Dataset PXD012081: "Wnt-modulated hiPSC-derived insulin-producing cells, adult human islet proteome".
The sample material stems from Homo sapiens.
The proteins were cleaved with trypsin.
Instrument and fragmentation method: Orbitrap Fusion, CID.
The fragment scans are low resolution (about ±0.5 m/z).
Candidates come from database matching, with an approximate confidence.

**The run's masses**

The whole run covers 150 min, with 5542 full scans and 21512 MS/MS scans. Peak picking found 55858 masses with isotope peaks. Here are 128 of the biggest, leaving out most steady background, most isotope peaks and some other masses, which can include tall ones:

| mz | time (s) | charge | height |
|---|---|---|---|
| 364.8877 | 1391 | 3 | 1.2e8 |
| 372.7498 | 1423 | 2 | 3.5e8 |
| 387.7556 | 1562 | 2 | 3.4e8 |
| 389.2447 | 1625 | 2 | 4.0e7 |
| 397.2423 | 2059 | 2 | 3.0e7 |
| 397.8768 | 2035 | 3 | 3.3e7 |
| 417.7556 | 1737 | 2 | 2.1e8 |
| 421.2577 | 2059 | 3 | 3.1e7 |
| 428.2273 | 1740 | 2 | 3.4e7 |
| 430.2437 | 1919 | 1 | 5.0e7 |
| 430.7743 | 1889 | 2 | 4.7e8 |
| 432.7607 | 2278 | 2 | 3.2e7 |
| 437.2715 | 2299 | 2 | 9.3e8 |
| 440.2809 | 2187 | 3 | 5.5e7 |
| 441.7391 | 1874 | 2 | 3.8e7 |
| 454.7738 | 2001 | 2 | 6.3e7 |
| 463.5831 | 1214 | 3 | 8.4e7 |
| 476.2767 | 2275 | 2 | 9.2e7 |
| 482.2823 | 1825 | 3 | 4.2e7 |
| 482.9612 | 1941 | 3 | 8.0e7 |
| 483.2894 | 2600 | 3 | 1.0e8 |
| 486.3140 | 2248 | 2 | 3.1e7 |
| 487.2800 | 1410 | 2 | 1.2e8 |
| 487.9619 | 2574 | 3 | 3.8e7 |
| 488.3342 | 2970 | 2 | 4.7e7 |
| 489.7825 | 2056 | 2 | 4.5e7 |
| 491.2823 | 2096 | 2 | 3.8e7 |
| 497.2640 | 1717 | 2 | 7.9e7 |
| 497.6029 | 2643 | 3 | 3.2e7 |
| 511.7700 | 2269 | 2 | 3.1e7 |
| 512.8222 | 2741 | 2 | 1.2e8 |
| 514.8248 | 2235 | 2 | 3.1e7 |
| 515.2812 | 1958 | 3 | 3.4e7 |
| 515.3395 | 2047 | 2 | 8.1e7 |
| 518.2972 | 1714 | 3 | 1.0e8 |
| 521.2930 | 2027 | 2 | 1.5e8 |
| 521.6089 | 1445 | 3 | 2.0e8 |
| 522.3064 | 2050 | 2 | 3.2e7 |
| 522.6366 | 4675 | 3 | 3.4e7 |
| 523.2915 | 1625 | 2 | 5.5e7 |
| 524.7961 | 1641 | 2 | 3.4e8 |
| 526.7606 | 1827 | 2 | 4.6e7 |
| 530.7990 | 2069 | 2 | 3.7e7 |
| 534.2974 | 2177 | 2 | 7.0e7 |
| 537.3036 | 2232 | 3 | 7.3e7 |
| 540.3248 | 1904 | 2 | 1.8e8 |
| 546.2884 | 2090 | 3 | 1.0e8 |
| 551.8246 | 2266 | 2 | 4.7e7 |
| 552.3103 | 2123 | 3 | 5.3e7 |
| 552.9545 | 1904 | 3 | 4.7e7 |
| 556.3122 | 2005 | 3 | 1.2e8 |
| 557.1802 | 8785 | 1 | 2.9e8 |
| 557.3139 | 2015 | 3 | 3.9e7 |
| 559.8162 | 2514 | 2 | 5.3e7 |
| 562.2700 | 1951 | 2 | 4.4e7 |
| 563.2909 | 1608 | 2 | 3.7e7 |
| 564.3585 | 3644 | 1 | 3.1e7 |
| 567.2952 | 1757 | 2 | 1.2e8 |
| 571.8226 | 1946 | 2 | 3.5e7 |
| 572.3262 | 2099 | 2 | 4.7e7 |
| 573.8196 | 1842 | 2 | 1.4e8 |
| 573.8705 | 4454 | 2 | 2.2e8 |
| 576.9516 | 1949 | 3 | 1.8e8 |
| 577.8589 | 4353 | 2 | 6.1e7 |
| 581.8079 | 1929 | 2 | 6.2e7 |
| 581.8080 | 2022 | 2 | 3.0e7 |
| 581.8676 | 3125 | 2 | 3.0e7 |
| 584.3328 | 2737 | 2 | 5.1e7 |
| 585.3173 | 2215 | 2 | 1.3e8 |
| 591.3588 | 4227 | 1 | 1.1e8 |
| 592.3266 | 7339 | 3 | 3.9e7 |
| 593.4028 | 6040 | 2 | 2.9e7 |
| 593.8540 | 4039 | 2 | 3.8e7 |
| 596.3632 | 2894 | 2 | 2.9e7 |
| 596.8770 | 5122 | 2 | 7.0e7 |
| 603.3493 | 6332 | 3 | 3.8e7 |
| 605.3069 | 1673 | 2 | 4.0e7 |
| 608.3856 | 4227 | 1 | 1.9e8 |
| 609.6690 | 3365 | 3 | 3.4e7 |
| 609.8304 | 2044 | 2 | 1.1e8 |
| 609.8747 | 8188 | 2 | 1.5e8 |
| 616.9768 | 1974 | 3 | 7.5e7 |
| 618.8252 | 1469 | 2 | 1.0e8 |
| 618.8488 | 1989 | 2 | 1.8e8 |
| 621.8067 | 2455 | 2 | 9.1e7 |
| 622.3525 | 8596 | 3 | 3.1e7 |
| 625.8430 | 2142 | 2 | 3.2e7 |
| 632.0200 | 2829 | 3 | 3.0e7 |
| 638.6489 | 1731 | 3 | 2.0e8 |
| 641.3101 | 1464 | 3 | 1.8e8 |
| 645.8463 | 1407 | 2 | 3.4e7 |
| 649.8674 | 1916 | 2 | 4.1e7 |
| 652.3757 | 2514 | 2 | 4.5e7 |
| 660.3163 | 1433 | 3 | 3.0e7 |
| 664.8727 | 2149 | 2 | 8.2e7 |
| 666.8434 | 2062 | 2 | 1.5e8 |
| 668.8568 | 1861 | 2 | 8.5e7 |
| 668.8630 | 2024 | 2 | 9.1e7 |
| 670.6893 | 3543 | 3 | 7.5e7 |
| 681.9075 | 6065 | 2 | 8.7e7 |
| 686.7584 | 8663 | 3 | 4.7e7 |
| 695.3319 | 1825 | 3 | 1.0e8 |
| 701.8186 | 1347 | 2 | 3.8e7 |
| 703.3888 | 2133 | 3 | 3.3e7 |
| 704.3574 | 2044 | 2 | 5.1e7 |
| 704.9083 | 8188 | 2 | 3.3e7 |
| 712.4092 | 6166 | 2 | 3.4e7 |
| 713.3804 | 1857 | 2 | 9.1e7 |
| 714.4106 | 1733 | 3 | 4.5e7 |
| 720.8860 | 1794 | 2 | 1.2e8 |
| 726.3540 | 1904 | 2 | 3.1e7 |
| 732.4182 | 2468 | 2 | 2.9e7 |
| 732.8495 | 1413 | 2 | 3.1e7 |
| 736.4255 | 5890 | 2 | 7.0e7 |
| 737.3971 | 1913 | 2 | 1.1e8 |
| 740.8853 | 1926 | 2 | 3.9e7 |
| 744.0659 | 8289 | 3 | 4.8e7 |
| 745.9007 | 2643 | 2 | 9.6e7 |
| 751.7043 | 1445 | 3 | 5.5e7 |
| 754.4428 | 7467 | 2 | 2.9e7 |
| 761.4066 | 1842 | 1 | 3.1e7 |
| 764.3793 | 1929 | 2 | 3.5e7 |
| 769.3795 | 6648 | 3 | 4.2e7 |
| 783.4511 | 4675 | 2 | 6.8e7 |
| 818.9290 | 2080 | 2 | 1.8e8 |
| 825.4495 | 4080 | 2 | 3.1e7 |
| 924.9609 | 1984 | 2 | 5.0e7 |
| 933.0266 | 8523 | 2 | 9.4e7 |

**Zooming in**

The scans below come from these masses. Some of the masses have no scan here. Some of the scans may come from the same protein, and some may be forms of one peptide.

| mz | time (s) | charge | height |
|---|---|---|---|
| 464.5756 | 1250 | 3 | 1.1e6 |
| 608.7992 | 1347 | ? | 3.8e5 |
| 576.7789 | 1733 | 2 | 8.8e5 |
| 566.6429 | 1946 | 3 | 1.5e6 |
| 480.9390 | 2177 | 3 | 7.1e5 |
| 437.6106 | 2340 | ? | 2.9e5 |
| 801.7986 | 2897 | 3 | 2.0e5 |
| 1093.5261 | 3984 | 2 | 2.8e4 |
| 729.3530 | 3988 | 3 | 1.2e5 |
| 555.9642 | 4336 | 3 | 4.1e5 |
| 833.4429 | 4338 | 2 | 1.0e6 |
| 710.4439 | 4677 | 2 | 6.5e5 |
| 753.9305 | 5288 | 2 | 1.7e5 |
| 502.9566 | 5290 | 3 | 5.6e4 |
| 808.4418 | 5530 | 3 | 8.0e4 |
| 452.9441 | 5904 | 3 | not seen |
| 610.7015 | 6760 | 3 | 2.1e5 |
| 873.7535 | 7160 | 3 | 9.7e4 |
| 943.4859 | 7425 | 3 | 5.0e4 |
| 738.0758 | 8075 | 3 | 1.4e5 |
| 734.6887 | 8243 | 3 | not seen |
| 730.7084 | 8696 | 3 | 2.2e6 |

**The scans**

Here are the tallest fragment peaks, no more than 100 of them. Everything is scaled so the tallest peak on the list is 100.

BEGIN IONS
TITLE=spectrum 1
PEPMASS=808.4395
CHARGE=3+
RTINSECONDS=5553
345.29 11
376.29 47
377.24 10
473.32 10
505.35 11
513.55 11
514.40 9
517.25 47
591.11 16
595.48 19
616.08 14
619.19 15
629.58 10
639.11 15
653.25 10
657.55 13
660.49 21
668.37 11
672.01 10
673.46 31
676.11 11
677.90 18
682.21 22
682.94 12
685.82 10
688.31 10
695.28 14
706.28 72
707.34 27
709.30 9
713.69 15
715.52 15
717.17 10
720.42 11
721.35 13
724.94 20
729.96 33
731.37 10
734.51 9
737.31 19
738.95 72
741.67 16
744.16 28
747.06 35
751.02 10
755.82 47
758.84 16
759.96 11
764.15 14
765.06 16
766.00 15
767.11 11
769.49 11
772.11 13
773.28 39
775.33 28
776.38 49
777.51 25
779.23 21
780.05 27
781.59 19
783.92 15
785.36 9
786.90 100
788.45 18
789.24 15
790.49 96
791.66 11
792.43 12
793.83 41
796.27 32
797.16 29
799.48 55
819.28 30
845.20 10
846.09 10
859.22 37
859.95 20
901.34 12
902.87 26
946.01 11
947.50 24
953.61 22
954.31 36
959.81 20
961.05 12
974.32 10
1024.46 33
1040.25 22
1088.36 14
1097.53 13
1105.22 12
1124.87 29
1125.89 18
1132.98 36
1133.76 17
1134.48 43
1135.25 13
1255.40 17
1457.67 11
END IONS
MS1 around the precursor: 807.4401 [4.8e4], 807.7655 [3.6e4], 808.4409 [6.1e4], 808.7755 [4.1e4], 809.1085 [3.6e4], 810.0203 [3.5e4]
Fragment ions: {"376.29": "y1", "505.35": "y2", "619.19": "y3", "706.28": "y4", "819.28": "y5", "947.50": "y6", "775.33": "y12(2+)", "954.31": "y13(2+)", "1040.25": "y15(2+)", "345.29": "b1", "517.25": "b3", "595.48": "b7(2+)", "639.11": "b8(2+)", "682.21": "b9(2+)", "738.95": "b10(2+)", "859.22": "b12(2+)", "902.87": "b13(2+)", "1024.46": "b15(2+)", "673.46": "b9-H2O(2+)", "729.96": "b10-H2O(2+)", "793.83": "b11-H2O(2+)", "377.24": "y1 M+1", "707.34": "y4 M+1"}
Peptide: (+229.16)-DGDK(+229.16)SPMSSLQISNEK(+229.16)
Confidence: confident
Other possibilities: none found
Protein: Death domain-associated protein 6 (DAXX, Q9UER7)

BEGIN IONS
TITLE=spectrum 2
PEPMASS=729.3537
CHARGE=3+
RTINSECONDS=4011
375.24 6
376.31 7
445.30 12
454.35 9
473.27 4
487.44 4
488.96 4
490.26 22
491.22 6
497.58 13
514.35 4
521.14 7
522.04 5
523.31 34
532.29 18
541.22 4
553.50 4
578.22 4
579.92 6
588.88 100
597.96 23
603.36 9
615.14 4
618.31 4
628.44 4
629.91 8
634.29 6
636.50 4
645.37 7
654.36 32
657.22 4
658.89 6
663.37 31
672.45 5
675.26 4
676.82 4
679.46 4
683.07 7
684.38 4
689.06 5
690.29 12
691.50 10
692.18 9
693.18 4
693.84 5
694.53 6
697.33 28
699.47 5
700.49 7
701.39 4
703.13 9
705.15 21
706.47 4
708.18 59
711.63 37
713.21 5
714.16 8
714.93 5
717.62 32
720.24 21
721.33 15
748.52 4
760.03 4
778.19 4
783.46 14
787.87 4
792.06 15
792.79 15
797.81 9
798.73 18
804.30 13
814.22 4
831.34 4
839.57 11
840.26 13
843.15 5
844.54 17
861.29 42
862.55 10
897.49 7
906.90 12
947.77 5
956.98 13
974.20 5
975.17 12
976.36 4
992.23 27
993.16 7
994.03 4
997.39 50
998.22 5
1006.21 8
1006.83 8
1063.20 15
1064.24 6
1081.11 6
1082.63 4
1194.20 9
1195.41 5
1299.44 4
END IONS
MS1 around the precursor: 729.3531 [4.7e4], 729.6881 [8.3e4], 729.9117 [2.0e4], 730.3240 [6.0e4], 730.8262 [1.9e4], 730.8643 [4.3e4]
Fragment ions: {"375.24": "y3", "490.26": "y4", "603.36": "y5", "690.29": "y6", "804.30": "y7", "861.29": "y8", "992.23": "y9", "705.15": "y13(2+)", "634.29": "b4", "778.19": "b6", "454.35": "b7(2+)", "597.96": "b10(2+)", "663.37": "b11(2+)", "692.18": "b12(2+)", "792.79": "b14(2+)", "906.90": "b16(2+)", "956.98": "b17(2+)", "532.29": "b9-H2O(2+)", "588.88": "b10-H2O(2+)", "654.36": "b11-H2O(2+)", "783.46": "b14-H2O(2+)", "997.39": "b18-H2O(2+)", "491.22": "y4 M+1", "993.16": "y9 M+1"}
Peptide: (+229.16)-SSTEGSESSIMGNSIDTVR
Confidence: confident
Other possibilities: none found
Protein: Centrosomal protein of 97 kDa (CEP97, Q8IW35)

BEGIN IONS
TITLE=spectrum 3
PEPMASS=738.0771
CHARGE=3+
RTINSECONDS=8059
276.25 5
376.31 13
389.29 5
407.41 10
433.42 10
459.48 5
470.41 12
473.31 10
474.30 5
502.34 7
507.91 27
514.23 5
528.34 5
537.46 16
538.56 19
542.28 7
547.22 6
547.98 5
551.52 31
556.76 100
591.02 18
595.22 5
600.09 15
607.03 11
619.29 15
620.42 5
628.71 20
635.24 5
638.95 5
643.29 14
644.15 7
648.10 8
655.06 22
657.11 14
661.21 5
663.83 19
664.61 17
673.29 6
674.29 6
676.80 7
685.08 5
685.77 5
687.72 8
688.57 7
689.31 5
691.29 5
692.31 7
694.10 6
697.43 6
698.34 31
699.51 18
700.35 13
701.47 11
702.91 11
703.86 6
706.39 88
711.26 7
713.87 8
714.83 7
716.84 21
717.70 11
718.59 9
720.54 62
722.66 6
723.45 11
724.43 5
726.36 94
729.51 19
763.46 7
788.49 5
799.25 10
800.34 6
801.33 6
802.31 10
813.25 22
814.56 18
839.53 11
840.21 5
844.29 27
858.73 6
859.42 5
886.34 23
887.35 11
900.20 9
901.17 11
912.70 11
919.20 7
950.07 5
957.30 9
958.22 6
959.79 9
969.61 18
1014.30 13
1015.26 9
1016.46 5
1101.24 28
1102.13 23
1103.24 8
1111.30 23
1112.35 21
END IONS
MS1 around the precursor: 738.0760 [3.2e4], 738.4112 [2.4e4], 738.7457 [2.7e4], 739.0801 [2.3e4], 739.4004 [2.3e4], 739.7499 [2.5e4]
Fragment ions: {"698.34": "y6", "799.25": "y7", "886.34": "y8", "1111.30": "y11", "556.76": "y11(2+)", "643.29": "b5", "813.25": "b7", "900.20": "b8", "1101.24": "b11", "551.52": "b11(2+)", "663.83": "b14(2+)", "912.70": "b19(2+)", "600.09": "y12(2+) or b12(2+)", "619.29": "b13-H2O(2+) or y13-H2O(2+)", "628.71": "y13(2+) or b13(2+)", "957.30": "y9 or b9", "1014.30": "b10 or y10", "644.15": "b5 M+1", "699.51": "y6 M+1", "800.34": "y7 M+1", "887.35": "y8 M+1", "1102.13": "b11 M+1"}
Peptide: (+229.16)-DGAGLGLSGGSPGASTPVLLTR
Confidence: confident
Other possibilities: none found
Protein: FHF complex subunit HOOK-interacting protein 1B (FHIP1B, Q8N612)

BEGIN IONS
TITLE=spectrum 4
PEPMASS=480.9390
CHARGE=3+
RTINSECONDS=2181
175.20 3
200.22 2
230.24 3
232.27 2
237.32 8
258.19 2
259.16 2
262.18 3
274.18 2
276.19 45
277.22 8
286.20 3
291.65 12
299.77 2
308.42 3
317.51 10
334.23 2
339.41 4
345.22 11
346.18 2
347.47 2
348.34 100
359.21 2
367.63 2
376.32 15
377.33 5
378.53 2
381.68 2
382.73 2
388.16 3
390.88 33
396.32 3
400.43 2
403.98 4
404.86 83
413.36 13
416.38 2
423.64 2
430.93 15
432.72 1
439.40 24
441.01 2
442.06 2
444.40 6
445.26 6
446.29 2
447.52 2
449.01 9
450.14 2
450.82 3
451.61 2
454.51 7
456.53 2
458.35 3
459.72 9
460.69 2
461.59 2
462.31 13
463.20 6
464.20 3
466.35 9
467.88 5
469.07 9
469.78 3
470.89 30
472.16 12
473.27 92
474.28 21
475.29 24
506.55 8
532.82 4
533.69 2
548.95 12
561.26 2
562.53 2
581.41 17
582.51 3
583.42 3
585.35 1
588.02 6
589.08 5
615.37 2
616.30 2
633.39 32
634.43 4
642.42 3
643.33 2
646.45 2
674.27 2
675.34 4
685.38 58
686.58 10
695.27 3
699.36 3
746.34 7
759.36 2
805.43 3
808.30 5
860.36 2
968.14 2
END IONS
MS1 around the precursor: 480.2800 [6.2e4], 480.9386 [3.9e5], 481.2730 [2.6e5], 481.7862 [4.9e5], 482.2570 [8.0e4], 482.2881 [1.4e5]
Fragment ions: {"376.32": "y1", "473.27": "y2", "633.39": "y3", "430.93": "y5(2+)", "548.95": "y7(2+)", "345.22": "b1", "444.40": "b2", "581.41": "b3", "291.65": "b3(2+)", "348.34": "b4(2+)", "404.86": "b5(2+)", "416.38": "a2", "475.29": "p-H2O(3+)", "377.33": "y1 M+1", "474.28": "y2 M+1", "582.51": "b3 M+1", "634.43": "y3 M+1"}
Peptide: (+229.16)-DVHNLC(+57.02)PK(+229.16)
Confidence: confident
Other possibilities: none found
Protein: Transcription initiation factor TFIID subunit 2 (TAF2, Q6P1X5)

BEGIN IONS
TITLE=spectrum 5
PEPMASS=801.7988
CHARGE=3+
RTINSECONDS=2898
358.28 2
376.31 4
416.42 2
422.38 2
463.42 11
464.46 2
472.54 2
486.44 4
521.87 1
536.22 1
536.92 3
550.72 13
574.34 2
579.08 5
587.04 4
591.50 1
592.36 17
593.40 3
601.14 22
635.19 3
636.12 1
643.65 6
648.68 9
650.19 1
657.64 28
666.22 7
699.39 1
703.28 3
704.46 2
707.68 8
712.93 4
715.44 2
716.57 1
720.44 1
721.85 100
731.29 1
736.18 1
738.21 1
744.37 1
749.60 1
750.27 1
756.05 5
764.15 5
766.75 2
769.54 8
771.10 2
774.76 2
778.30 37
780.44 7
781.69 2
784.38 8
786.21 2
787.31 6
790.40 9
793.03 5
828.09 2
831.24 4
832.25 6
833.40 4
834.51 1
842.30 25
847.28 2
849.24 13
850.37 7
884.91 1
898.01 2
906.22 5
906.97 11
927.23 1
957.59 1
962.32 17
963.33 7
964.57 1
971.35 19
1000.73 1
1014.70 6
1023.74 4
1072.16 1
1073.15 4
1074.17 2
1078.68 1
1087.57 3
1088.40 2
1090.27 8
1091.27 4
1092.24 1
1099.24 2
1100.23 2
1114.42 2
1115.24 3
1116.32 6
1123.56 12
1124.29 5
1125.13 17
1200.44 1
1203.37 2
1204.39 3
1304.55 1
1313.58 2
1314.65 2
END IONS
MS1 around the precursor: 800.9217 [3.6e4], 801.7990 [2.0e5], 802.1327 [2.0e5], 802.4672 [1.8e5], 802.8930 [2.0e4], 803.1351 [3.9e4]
Fragment ions: {"463.42": "y2", "592.36": "y3", "849.24": "y5", "962.32": "y6", "1090.27": "y7", "1203.37": "y8", "971.35": "b4", "550.72": "b5(2+)", "601.14": "b6(2+)", "1313.58": "b7", "657.64": "b7(2+)", "721.85": "b8(2+)", "778.30": "b9(2+)", "842.30": "b10(2+)", "906.97": "b11(2+)", "703.28": "y4-H2O", "831.24": "y5-H2O", "832.25": "y5-NH3", "648.68": "b7-NH3(2+) or b7-H2O(2+)", "464.46": "y2 M+1", "593.40": "y3 M+1", "833.40": "y5-NH3 M+1", "850.37": "y5 M+1", "963.33": "y6 M+1", "1091.27": "y7 M+1", "1314.65": "b7 M+1"}
Peptide: (+229.16)-QK(+229.16)QQQTLQLQEESK(+229.16)
Confidence: confident
Other possibilities: none found
Protein: Envoplakin (EVPL, Q92817)

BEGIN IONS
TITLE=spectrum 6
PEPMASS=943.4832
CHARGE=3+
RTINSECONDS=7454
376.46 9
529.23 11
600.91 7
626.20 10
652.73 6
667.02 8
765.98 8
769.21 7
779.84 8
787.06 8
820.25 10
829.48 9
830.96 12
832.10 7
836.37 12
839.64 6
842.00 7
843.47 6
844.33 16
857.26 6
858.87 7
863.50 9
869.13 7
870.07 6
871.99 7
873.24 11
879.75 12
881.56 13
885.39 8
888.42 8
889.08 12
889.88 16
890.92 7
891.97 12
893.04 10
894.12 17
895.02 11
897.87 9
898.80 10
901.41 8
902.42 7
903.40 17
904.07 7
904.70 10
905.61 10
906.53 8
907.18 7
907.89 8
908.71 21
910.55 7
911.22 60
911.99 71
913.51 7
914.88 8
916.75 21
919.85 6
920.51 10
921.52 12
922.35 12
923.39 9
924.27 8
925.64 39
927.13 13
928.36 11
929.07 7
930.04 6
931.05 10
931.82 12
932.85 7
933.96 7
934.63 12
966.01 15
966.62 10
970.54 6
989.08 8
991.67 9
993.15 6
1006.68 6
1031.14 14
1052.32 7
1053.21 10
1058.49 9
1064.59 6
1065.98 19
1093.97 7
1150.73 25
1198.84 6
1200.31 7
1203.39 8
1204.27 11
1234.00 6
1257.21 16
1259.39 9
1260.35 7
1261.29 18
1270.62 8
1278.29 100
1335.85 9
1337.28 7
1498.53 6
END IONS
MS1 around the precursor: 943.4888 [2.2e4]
Fragment ions: {"1150.73": "y18(2+)", "529.23": "b3", "843.47": "b6", "600.91": "b7(2+)", "779.84": "b10(2+)", "844.33": "b11(2+)", "908.71": "b12(2+)", "966.01": "b13(2+)", "1065.98": "b15(2+)", "1278.29": "b19(2+)", "881.56": "y8-NH3", "626.20": "b4-NH3"}
Peptide: (+229.16)-SPDNSIK(+229.16)MPEEEDEAPVLDVR
Confidence: fairly confident
Other possibilities: none found
Protein: REST corepressor 1 (RCOR1, Q9UKL0)

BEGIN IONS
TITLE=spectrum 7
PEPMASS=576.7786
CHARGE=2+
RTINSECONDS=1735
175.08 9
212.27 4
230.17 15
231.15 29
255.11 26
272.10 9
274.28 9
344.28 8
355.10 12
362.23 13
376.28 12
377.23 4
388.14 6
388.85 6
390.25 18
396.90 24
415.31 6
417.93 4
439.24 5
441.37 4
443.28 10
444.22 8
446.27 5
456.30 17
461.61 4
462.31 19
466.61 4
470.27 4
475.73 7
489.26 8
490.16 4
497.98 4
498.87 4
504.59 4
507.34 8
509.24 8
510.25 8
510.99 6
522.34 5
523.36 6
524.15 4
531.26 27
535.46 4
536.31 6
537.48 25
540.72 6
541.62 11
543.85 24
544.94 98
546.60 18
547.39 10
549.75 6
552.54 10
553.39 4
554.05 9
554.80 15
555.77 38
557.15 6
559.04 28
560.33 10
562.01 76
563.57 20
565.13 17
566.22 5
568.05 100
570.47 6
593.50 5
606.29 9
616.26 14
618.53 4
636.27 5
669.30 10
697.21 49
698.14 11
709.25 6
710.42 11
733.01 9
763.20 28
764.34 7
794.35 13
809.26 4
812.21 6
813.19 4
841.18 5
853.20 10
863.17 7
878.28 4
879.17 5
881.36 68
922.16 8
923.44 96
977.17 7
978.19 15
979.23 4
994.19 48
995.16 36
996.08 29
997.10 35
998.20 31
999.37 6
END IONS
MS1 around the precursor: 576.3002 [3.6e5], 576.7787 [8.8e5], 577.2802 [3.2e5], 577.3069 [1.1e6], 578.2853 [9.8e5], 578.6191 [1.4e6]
Fragment ions: {"175.08": "y1", "272.10": "y2", "456.30": "y4", "616.26": "y5", "763.20": "y6", "390.25": "b1", "537.48": "b2", "697.21": "b3", "794.35": "b4", "881.36": "b5", "255.11": "y2-NH3", "439.24": "y4-NH3", "362.23": "a1", "509.24": "a2", "669.30": "a3", "568.05": "p-H2O(2+)", "698.14": "b3 M+1", "764.34": "y6 M+1"}
Peptide: (+229.16)-C(+57.02)FC(+57.02)PSPR
Confidence: confident
Other possibilities: none found
Protein: Neurogenic locus notch homolog protein 2 (NOTCH2, Q04721)

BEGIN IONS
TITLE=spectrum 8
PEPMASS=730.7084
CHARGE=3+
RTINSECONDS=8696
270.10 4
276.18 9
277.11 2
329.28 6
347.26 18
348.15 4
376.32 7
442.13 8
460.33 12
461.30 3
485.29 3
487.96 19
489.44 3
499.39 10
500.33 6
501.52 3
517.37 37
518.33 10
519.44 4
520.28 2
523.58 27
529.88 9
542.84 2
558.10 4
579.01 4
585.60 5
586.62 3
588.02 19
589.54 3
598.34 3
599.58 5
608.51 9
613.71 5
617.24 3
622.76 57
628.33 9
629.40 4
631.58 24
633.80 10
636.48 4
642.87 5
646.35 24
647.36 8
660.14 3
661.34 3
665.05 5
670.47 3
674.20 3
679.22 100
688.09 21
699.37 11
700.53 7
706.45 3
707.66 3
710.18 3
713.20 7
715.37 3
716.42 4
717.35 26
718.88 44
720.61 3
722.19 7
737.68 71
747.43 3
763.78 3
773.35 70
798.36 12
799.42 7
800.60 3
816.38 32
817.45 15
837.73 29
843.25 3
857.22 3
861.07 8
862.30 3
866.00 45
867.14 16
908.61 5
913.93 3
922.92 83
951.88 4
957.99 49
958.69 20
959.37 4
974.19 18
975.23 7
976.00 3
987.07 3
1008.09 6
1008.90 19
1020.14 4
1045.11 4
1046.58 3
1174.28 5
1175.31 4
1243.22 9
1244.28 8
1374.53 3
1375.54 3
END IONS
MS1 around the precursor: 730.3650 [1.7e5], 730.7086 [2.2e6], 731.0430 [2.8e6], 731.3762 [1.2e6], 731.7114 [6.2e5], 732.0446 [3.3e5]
Fragment ions: {"276.18": "y2", "347.26": "y3", "460.33": "y4", "517.37": "y5", "646.35": "y6", "717.35": "y7", "816.38": "y8", "747.43": "b5", "974.19": "b7", "487.96": "b7(2+)", "588.02": "b9(2+)", "631.58": "b10(2+)", "1374.53": "b11", "688.09": "b11(2+)", "737.68": "b12(2+)", "773.35": "b13(2+)", "837.73": "b14(2+)", "866.00": "b15(2+)", "922.92": "b16(2+)", "957.99": "b17(2+)", "1008.90": "b18(2+)", "442.13": "y4-H2O", "628.33": "y6-H2O", "699.37": "y7-H2O", "798.36": "y8-H2O", "461.30": "y4 M+1", "518.33": "y5 M+1", "647.36": "y6 M+1", "817.45": "y8 M+1", "975.23": "b7 M+1", "1375.54": "b11 M+1"}
Peptide: (+229.16)-DTN(+0.98)GENIAESLVAEGLATR
Confidence: fairly confident
Other possibilities: (+229.16)-DTNGEN(+0.98)IAESLVAEGLATR [doubtful]
Protein: Staphylococcal nuclease domain-containing protein 1 (SND1, Q7KZF4)

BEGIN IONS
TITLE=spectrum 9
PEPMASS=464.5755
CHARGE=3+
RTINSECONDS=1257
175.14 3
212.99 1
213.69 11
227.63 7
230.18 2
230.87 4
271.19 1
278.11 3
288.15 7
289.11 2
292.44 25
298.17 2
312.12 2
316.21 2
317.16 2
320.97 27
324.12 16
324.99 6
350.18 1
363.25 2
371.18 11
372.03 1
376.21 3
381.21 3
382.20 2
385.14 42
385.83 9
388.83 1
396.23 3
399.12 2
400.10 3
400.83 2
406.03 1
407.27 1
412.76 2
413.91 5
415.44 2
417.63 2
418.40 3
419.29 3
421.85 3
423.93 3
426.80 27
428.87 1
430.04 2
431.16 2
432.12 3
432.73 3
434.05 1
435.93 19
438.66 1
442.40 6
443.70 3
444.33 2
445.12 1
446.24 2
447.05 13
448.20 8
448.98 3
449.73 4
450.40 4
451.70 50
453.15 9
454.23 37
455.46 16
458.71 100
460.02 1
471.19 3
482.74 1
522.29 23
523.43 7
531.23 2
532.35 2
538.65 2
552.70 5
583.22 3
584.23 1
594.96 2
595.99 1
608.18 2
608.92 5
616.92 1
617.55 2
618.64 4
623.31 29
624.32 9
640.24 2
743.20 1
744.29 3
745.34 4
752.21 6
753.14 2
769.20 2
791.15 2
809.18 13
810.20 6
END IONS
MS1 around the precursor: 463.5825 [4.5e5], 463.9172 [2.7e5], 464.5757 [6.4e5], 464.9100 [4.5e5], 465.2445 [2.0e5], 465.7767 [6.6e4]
Fragment ions: {"175.14": "y1", "288.15": "y2", "522.29": "y4", "623.31": "y5", "317.16": "b1", "454.23": "b2", "583.22": "b3", "292.44": "b3(2+)", "320.97": "b4(2+)", "385.14": "b5(2+)", "435.93": "b6(2+)", "471.19": "b7(2+)", "552.70": "b8(2+)", "426.80": "b6-H2O(2+)", "458.71": "p-H2O(3+)", "523.43": "y4 M+1", "584.23": "b3 M+1", "624.32": "y5 M+1"}
Peptide: (+229.16)-SHEGETAYIR
Confidence: confident
Other possibilities: none found
Protein: Serine/arginine-rich splicing factor 1 (SRSF1, Q07955)

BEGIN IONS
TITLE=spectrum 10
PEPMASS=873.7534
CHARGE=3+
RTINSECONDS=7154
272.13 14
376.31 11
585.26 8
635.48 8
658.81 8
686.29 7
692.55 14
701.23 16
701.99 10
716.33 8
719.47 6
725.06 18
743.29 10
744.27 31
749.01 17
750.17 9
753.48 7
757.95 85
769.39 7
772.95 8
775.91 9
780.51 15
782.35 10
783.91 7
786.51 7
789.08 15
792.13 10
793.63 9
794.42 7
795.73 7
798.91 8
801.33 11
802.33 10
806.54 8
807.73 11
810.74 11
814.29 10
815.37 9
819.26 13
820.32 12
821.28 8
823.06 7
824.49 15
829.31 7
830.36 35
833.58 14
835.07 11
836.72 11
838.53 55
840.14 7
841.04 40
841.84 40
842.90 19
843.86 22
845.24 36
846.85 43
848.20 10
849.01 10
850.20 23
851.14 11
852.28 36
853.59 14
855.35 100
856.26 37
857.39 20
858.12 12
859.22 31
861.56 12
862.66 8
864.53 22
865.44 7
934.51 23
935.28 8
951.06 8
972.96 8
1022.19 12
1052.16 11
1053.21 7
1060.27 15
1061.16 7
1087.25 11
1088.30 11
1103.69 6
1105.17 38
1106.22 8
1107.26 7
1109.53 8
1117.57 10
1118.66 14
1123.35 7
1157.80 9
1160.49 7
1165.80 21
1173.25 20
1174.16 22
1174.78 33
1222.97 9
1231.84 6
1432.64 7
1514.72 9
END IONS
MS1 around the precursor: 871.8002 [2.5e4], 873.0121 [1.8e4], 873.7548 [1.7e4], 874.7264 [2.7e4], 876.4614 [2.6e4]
Fragment ions: {"272.13": "y2", "1105.17": "y9", "780.51": "y13(2+)", "585.26": "b3", "686.29": "b4", "1173.25": "b9", "701.23": "b11(2+)", "757.95": "b12(2+)", "1174.78": "b19(2+)", "1222.97": "b20(2+)", "1087.25": "y9-H2O", "1088.30": "y9-NH3", "1060.27": "b8 or b17(2+)", "1106.22": "y9 M+1"}
Peptide: (+229.16)-NLQTSDGDINNIDFDNNDIPR
Confidence: fairly confident
Other possibilities: none found
Protein: Adhesion G-protein coupled receptor G7 (ADGRG7, Q96K78)

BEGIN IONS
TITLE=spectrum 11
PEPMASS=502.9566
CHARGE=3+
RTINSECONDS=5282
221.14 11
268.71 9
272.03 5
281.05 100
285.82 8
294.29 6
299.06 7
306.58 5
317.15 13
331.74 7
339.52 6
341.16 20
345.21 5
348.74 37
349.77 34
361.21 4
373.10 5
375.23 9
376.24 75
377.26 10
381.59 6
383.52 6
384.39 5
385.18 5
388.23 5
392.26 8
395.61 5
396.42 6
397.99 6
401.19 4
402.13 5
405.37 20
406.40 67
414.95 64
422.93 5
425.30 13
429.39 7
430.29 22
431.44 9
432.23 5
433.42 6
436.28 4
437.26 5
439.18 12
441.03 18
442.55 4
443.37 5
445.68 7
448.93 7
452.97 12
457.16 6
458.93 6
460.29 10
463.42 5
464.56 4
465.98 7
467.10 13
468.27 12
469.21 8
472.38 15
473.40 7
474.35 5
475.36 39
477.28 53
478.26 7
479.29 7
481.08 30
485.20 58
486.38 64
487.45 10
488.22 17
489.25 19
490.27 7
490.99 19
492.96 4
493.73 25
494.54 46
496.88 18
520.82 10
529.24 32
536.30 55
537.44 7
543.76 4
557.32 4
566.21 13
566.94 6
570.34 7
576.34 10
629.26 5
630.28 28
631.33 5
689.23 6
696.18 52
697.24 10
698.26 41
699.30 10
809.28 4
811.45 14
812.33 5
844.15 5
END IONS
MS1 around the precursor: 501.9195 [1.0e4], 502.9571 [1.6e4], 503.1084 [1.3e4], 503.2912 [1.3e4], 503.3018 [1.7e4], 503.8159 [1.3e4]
Fragment ions: {"376.24": "y1", "536.30": "y2", "268.71": "y2(2+)", "696.18": "y3", "348.74": "y3(2+)", "809.28": "y4", "405.37": "y4(2+)", "570.34": "b3", "698.26": "b4", "811.45": "b5", "406.40": "b5(2+)", "486.38": "b6(2+)", "566.21": "b7(2+)", "477.28": "b6-H2O(2+)", "496.88": "p-H2O(3+)", "377.26": "y1 M+1", "537.44": "y2 M+1", "697.24": "y3 M+1", "699.30": "b4 M+1", "812.33": "b5 M+1"}
Peptide: (+229.16)-VLQQLC(+57.02)C(+57.02)K(+229.16)
Confidence: confident
Other possibilities: none found
Protein: Isoform PC6A of Proprotein convertase subtilisin/kexin type 5 (PCSK5, Q92824-2)

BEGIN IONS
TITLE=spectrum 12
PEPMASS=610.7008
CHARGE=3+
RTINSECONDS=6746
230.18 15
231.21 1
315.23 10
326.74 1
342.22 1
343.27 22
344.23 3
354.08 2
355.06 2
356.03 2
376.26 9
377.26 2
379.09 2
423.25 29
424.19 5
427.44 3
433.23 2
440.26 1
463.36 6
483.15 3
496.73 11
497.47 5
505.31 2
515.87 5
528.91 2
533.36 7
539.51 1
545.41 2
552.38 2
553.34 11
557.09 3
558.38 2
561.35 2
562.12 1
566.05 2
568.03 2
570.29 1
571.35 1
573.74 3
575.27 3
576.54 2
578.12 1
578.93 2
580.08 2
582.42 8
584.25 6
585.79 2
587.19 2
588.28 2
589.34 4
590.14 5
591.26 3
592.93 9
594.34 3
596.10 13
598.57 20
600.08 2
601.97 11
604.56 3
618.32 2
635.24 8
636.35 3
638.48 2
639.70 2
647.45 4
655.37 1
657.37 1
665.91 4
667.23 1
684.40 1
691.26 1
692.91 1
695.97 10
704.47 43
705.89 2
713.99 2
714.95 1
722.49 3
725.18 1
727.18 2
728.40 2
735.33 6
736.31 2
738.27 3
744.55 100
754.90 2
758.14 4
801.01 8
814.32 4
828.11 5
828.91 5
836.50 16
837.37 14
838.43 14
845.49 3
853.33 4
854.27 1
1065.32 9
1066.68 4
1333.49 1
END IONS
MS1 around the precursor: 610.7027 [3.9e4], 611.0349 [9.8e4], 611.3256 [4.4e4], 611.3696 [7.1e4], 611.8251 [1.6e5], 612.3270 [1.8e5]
Fragment ions: {"423.25": "y3", "635.24": "y5", "553.34": "y7(2+)", "744.55": "y11(2+)", "343.27": "b1", "838.43": "b6", "598.57": "b7(2+)", "704.47": "b9(2+)", "754.90": "b10(2+)", "315.23": "a1", "496.73": "y6(2+) or y11(3+)", "424.19": "y3 M+1", "636.35": "y5 M+1"}
Peptide: (+229.16)-LPPTSLK(+229.16)PDTFR
Confidence: confident
Other possibilities: none found
Protein: COMM domain-containing protein 5 (COMMD5, Q9GZQ3)

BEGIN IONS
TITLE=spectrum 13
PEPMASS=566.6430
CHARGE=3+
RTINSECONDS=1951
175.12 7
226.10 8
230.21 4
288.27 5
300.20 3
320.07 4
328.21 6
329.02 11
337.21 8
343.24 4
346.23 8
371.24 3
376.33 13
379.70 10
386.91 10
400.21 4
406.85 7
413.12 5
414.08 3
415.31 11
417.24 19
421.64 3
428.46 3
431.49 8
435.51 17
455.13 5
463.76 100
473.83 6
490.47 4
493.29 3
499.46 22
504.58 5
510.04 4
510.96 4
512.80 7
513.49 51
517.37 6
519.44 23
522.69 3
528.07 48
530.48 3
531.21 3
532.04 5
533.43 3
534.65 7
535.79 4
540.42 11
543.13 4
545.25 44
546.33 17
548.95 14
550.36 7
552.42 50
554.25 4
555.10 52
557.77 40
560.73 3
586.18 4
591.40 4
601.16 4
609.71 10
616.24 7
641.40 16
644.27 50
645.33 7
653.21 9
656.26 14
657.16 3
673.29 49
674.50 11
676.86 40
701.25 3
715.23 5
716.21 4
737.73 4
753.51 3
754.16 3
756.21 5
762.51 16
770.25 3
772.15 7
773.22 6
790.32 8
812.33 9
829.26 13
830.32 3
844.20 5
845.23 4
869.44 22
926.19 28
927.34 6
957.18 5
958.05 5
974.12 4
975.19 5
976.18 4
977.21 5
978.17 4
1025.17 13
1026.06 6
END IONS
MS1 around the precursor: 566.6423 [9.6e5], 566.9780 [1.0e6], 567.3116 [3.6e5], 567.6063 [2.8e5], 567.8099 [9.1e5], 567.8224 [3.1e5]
Fragment ions: {"175.12": "y1", "513.49": "y4", "641.40": "y6", "812.33": "y9", "869.44": "y10", "435.51": "y10(2+)", "463.76": "y11(2+)", "656.26": "y16(2+)", "715.23": "b6", "386.91": "b7(2+)", "829.26": "b8", "415.31": "b8(2+)", "557.77": "b13(2+)", "762.51": "b17(2+)", "417.24": "a3", "830.32": "b8 M+1"}
Peptide: (+229.16)-GTGRGGGGGGGGGAPR(+28.03)GR
Confidence: leaning
Other possibilities: none found
Protein: Serine/arginine-rich splicing factor 1 (SRSF1, Q07955), if the peptide is right

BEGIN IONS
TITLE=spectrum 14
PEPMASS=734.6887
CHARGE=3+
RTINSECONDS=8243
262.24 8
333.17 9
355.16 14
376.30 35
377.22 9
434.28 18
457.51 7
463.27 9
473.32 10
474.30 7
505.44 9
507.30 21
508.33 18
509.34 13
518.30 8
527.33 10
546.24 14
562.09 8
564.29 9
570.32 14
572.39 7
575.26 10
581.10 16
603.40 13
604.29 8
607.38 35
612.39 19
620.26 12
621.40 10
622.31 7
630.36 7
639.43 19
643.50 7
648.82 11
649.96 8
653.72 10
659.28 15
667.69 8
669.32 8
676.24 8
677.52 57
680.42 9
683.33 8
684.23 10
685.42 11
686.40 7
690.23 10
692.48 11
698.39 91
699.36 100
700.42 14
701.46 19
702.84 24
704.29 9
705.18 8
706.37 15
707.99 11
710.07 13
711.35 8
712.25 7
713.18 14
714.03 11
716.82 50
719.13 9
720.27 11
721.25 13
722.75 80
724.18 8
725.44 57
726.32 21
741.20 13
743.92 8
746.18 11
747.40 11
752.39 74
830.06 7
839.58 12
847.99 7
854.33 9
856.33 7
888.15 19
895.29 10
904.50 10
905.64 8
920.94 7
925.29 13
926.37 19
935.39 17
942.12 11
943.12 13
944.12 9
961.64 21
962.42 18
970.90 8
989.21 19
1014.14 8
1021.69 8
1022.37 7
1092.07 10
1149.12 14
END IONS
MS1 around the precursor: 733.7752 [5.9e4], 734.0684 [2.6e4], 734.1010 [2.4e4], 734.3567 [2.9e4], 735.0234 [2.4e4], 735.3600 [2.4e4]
Fragment ions: {"333.17": "y3", "581.10": "y5", "741.20": "y6", "888.15": "y7", "989.21": "y8", "575.26": "y9(2+)", "639.43": "y10(2+)", "752.39": "y12(2+)", "570.32": "b3", "699.36": "b4", "925.29": "b6", "607.38": "b8(2+)", "935.39": "b13(2+)", "970.90": "b14(2+)", "724.18": "y6-NH3", "920.94": "y15-H2O(2+)", "700.42": "b4 M+1"}
Peptide: (+229.16)-NLIEPEQC(+57.02)TFC(+57.02)FTASR
Confidence: confident
Other possibilities: none found
Protein: Ubiquitin carboxyl-terminal hydrolase 19 (USP19, O94966)

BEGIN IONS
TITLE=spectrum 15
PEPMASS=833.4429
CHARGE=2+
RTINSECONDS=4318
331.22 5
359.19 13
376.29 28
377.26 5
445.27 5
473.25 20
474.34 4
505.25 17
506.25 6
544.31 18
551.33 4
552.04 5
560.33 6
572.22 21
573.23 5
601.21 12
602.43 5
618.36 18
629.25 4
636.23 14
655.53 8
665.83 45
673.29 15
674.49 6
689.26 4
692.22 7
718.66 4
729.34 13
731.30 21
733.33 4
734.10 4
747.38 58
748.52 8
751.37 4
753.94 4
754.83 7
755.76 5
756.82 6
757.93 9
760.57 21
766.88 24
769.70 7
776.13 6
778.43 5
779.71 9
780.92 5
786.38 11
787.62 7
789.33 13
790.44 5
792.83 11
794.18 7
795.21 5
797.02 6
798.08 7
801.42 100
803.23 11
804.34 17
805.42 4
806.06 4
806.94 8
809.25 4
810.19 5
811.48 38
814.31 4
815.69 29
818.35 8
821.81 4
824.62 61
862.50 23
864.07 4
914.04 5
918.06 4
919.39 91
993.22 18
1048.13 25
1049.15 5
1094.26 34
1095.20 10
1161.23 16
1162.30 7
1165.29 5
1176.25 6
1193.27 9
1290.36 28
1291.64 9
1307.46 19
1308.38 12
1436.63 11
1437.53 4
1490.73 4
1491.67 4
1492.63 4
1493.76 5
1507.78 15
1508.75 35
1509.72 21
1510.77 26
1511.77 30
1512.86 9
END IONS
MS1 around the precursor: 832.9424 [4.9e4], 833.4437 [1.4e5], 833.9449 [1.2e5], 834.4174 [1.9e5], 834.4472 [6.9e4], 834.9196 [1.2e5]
Fragment ions: {"376.29": "y1", "505.25": "y2", "618.36": "y3", "747.38": "y4", "862.50": "y5", "993.22": "y6", "1094.26": "y7", "1307.46": "y9", "359.19": "b1", "473.25": "b2", "572.22": "b3", "673.29": "b4", "804.34": "b5", "919.39": "b6", "1290.36": "b9", "601.21": "y3-NH3", "729.34": "y4-H2O", "786.38": "b5-H2O", "331.22": "a1", "445.27": "a2", "544.31": "a3", "824.62": "p-H2O(2+)", "377.26": "y1 M+1", "474.34": "b2 M+1", "506.25": "y2 M+1", "573.23": "b3 M+1", "748.52": "y4 M+1", "805.42": "b5 M+1", "1095.20": "y7 M+1", "1308.38": "y9 M+1"}
Peptide: (+229.16)-ENVTMDEIEK(+229.16)
Confidence: confident
Other possibilities: none found
Protein: ATP-dependent translocase ABCB1 (ABCB1, P08183)

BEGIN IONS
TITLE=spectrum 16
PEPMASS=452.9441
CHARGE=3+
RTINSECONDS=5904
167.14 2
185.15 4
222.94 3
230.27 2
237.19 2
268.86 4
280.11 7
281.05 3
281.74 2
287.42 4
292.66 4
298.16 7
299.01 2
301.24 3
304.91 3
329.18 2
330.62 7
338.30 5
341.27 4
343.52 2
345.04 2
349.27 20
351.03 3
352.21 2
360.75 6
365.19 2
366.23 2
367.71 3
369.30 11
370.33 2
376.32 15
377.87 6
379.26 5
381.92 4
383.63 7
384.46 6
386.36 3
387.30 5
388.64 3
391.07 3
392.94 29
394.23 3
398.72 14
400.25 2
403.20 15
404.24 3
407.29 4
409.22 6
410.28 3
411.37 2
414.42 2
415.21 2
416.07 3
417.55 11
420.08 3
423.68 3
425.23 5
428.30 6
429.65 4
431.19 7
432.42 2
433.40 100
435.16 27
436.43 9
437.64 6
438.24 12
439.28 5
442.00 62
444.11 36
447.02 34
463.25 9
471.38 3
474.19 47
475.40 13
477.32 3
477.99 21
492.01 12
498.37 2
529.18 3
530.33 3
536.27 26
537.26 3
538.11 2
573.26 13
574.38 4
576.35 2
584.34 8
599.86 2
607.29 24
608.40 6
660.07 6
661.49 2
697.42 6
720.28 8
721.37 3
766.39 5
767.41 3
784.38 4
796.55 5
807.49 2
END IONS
Fragment ions: {"403.20": "y3", "474.19": "y4", "573.26": "y5", "584.34": "b3", "697.42": "b4", "349.27": "b4(2+)", "784.38": "b5", "392.94": "b5(2+)", "442.00": "b6(2+)", "477.99": "b7(2+)", "438.24": "b2-H2O", "433.40": "b6-H2O(2+)", "447.02": "p-H2O(3+)", "404.24": "y3 M+1", "574.38": "y5 M+1"}
Peptide: (+229.16)-LIQLSVANNR
Confidence: confident
Other possibilities: none found
Protein: Centrosomal protein of 97 kDa (CEP97, Q8IW35)

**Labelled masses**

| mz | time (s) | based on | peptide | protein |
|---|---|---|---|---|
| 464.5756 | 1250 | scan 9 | (+229.16)-SHEGETAYIR | SRSF1 |
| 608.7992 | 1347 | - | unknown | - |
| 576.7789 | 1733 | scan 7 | (+229.16)-C(+57.02)FC(+57.02)PSPR | NOTCH2 |
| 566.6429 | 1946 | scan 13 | (+229.16)-GTGRGGGGGGGGGAPR(+28.03)GR (uncertain) | SRSF1, if the peptide is right |
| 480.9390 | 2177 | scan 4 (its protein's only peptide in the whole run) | (+229.16)-DVHNLC(+57.02)PK(+229.16) | TAF2 (rests on one peptide) |
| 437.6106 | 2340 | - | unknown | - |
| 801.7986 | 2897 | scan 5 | (+229.16)-QK(+229.16)QQQTLQLQEESK(+229.16) | EVPL |
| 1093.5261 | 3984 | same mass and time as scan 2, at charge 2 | (+229.16)-SSTEGSESSIMGNSIDTVR | CEP97 |
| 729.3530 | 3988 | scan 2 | (+229.16)-SSTEGSESSIMGNSIDTVR | CEP97 |
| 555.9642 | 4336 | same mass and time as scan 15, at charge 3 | (+229.16)-ENVTMDEIEK(+229.16) | ABCB1 |
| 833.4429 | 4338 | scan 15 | (+229.16)-ENVTMDEIEK(+229.16) | ABCB1 |
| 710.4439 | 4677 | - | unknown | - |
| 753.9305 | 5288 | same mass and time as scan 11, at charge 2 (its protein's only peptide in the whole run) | (+229.16)-VLQQLC(+57.02)C(+57.02)K(+229.16) | PCSK5 (rests on one peptide) |
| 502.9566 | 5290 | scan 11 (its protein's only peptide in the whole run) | (+229.16)-VLQQLC(+57.02)C(+57.02)K(+229.16) | PCSK5 (rests on one peptide) |
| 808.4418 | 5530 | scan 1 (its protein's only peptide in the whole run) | (+229.16)-DGDK(+229.16)SPMSSLQISNEK(+229.16) | DAXX (rests on one peptide) |
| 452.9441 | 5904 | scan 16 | (+229.16)-LIQLSVANNR | CEP97 |
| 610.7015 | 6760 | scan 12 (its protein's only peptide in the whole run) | (+229.16)-LPPTSLK(+229.16)PDTFR | COMMD5 (rests on one peptide) |
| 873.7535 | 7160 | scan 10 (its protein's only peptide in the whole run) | (+229.16)-NLQTSDGDINNIDFDNNDIPR | ADGRG7 (rests on one peptide) |
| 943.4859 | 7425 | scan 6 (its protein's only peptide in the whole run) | (+229.16)-SPDNSIK(+229.16)MPEEEDEAPVLDVR | RCOR1 (rests on one peptide) |
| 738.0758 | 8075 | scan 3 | (+229.16)-DGAGLGLSGGSPGASTPVLLTR | FHIP1B |
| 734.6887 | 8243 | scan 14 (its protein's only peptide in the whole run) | (+229.16)-NLIEPEQC(+57.02)TFC(+57.02)FTASR | USP19 (rests on one peptide) |
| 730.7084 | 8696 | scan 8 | (+229.16)-DTN(+0.98)GENIAESLVAEGLATR (site uncertain) | SND1 |

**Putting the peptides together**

- Scans 2 and 16: 2 peptides of Centrosomal protein of 97 kDa (CEP97, Q8IW35). These scans cover residues 60-69 and 723-741 of its 865 residues.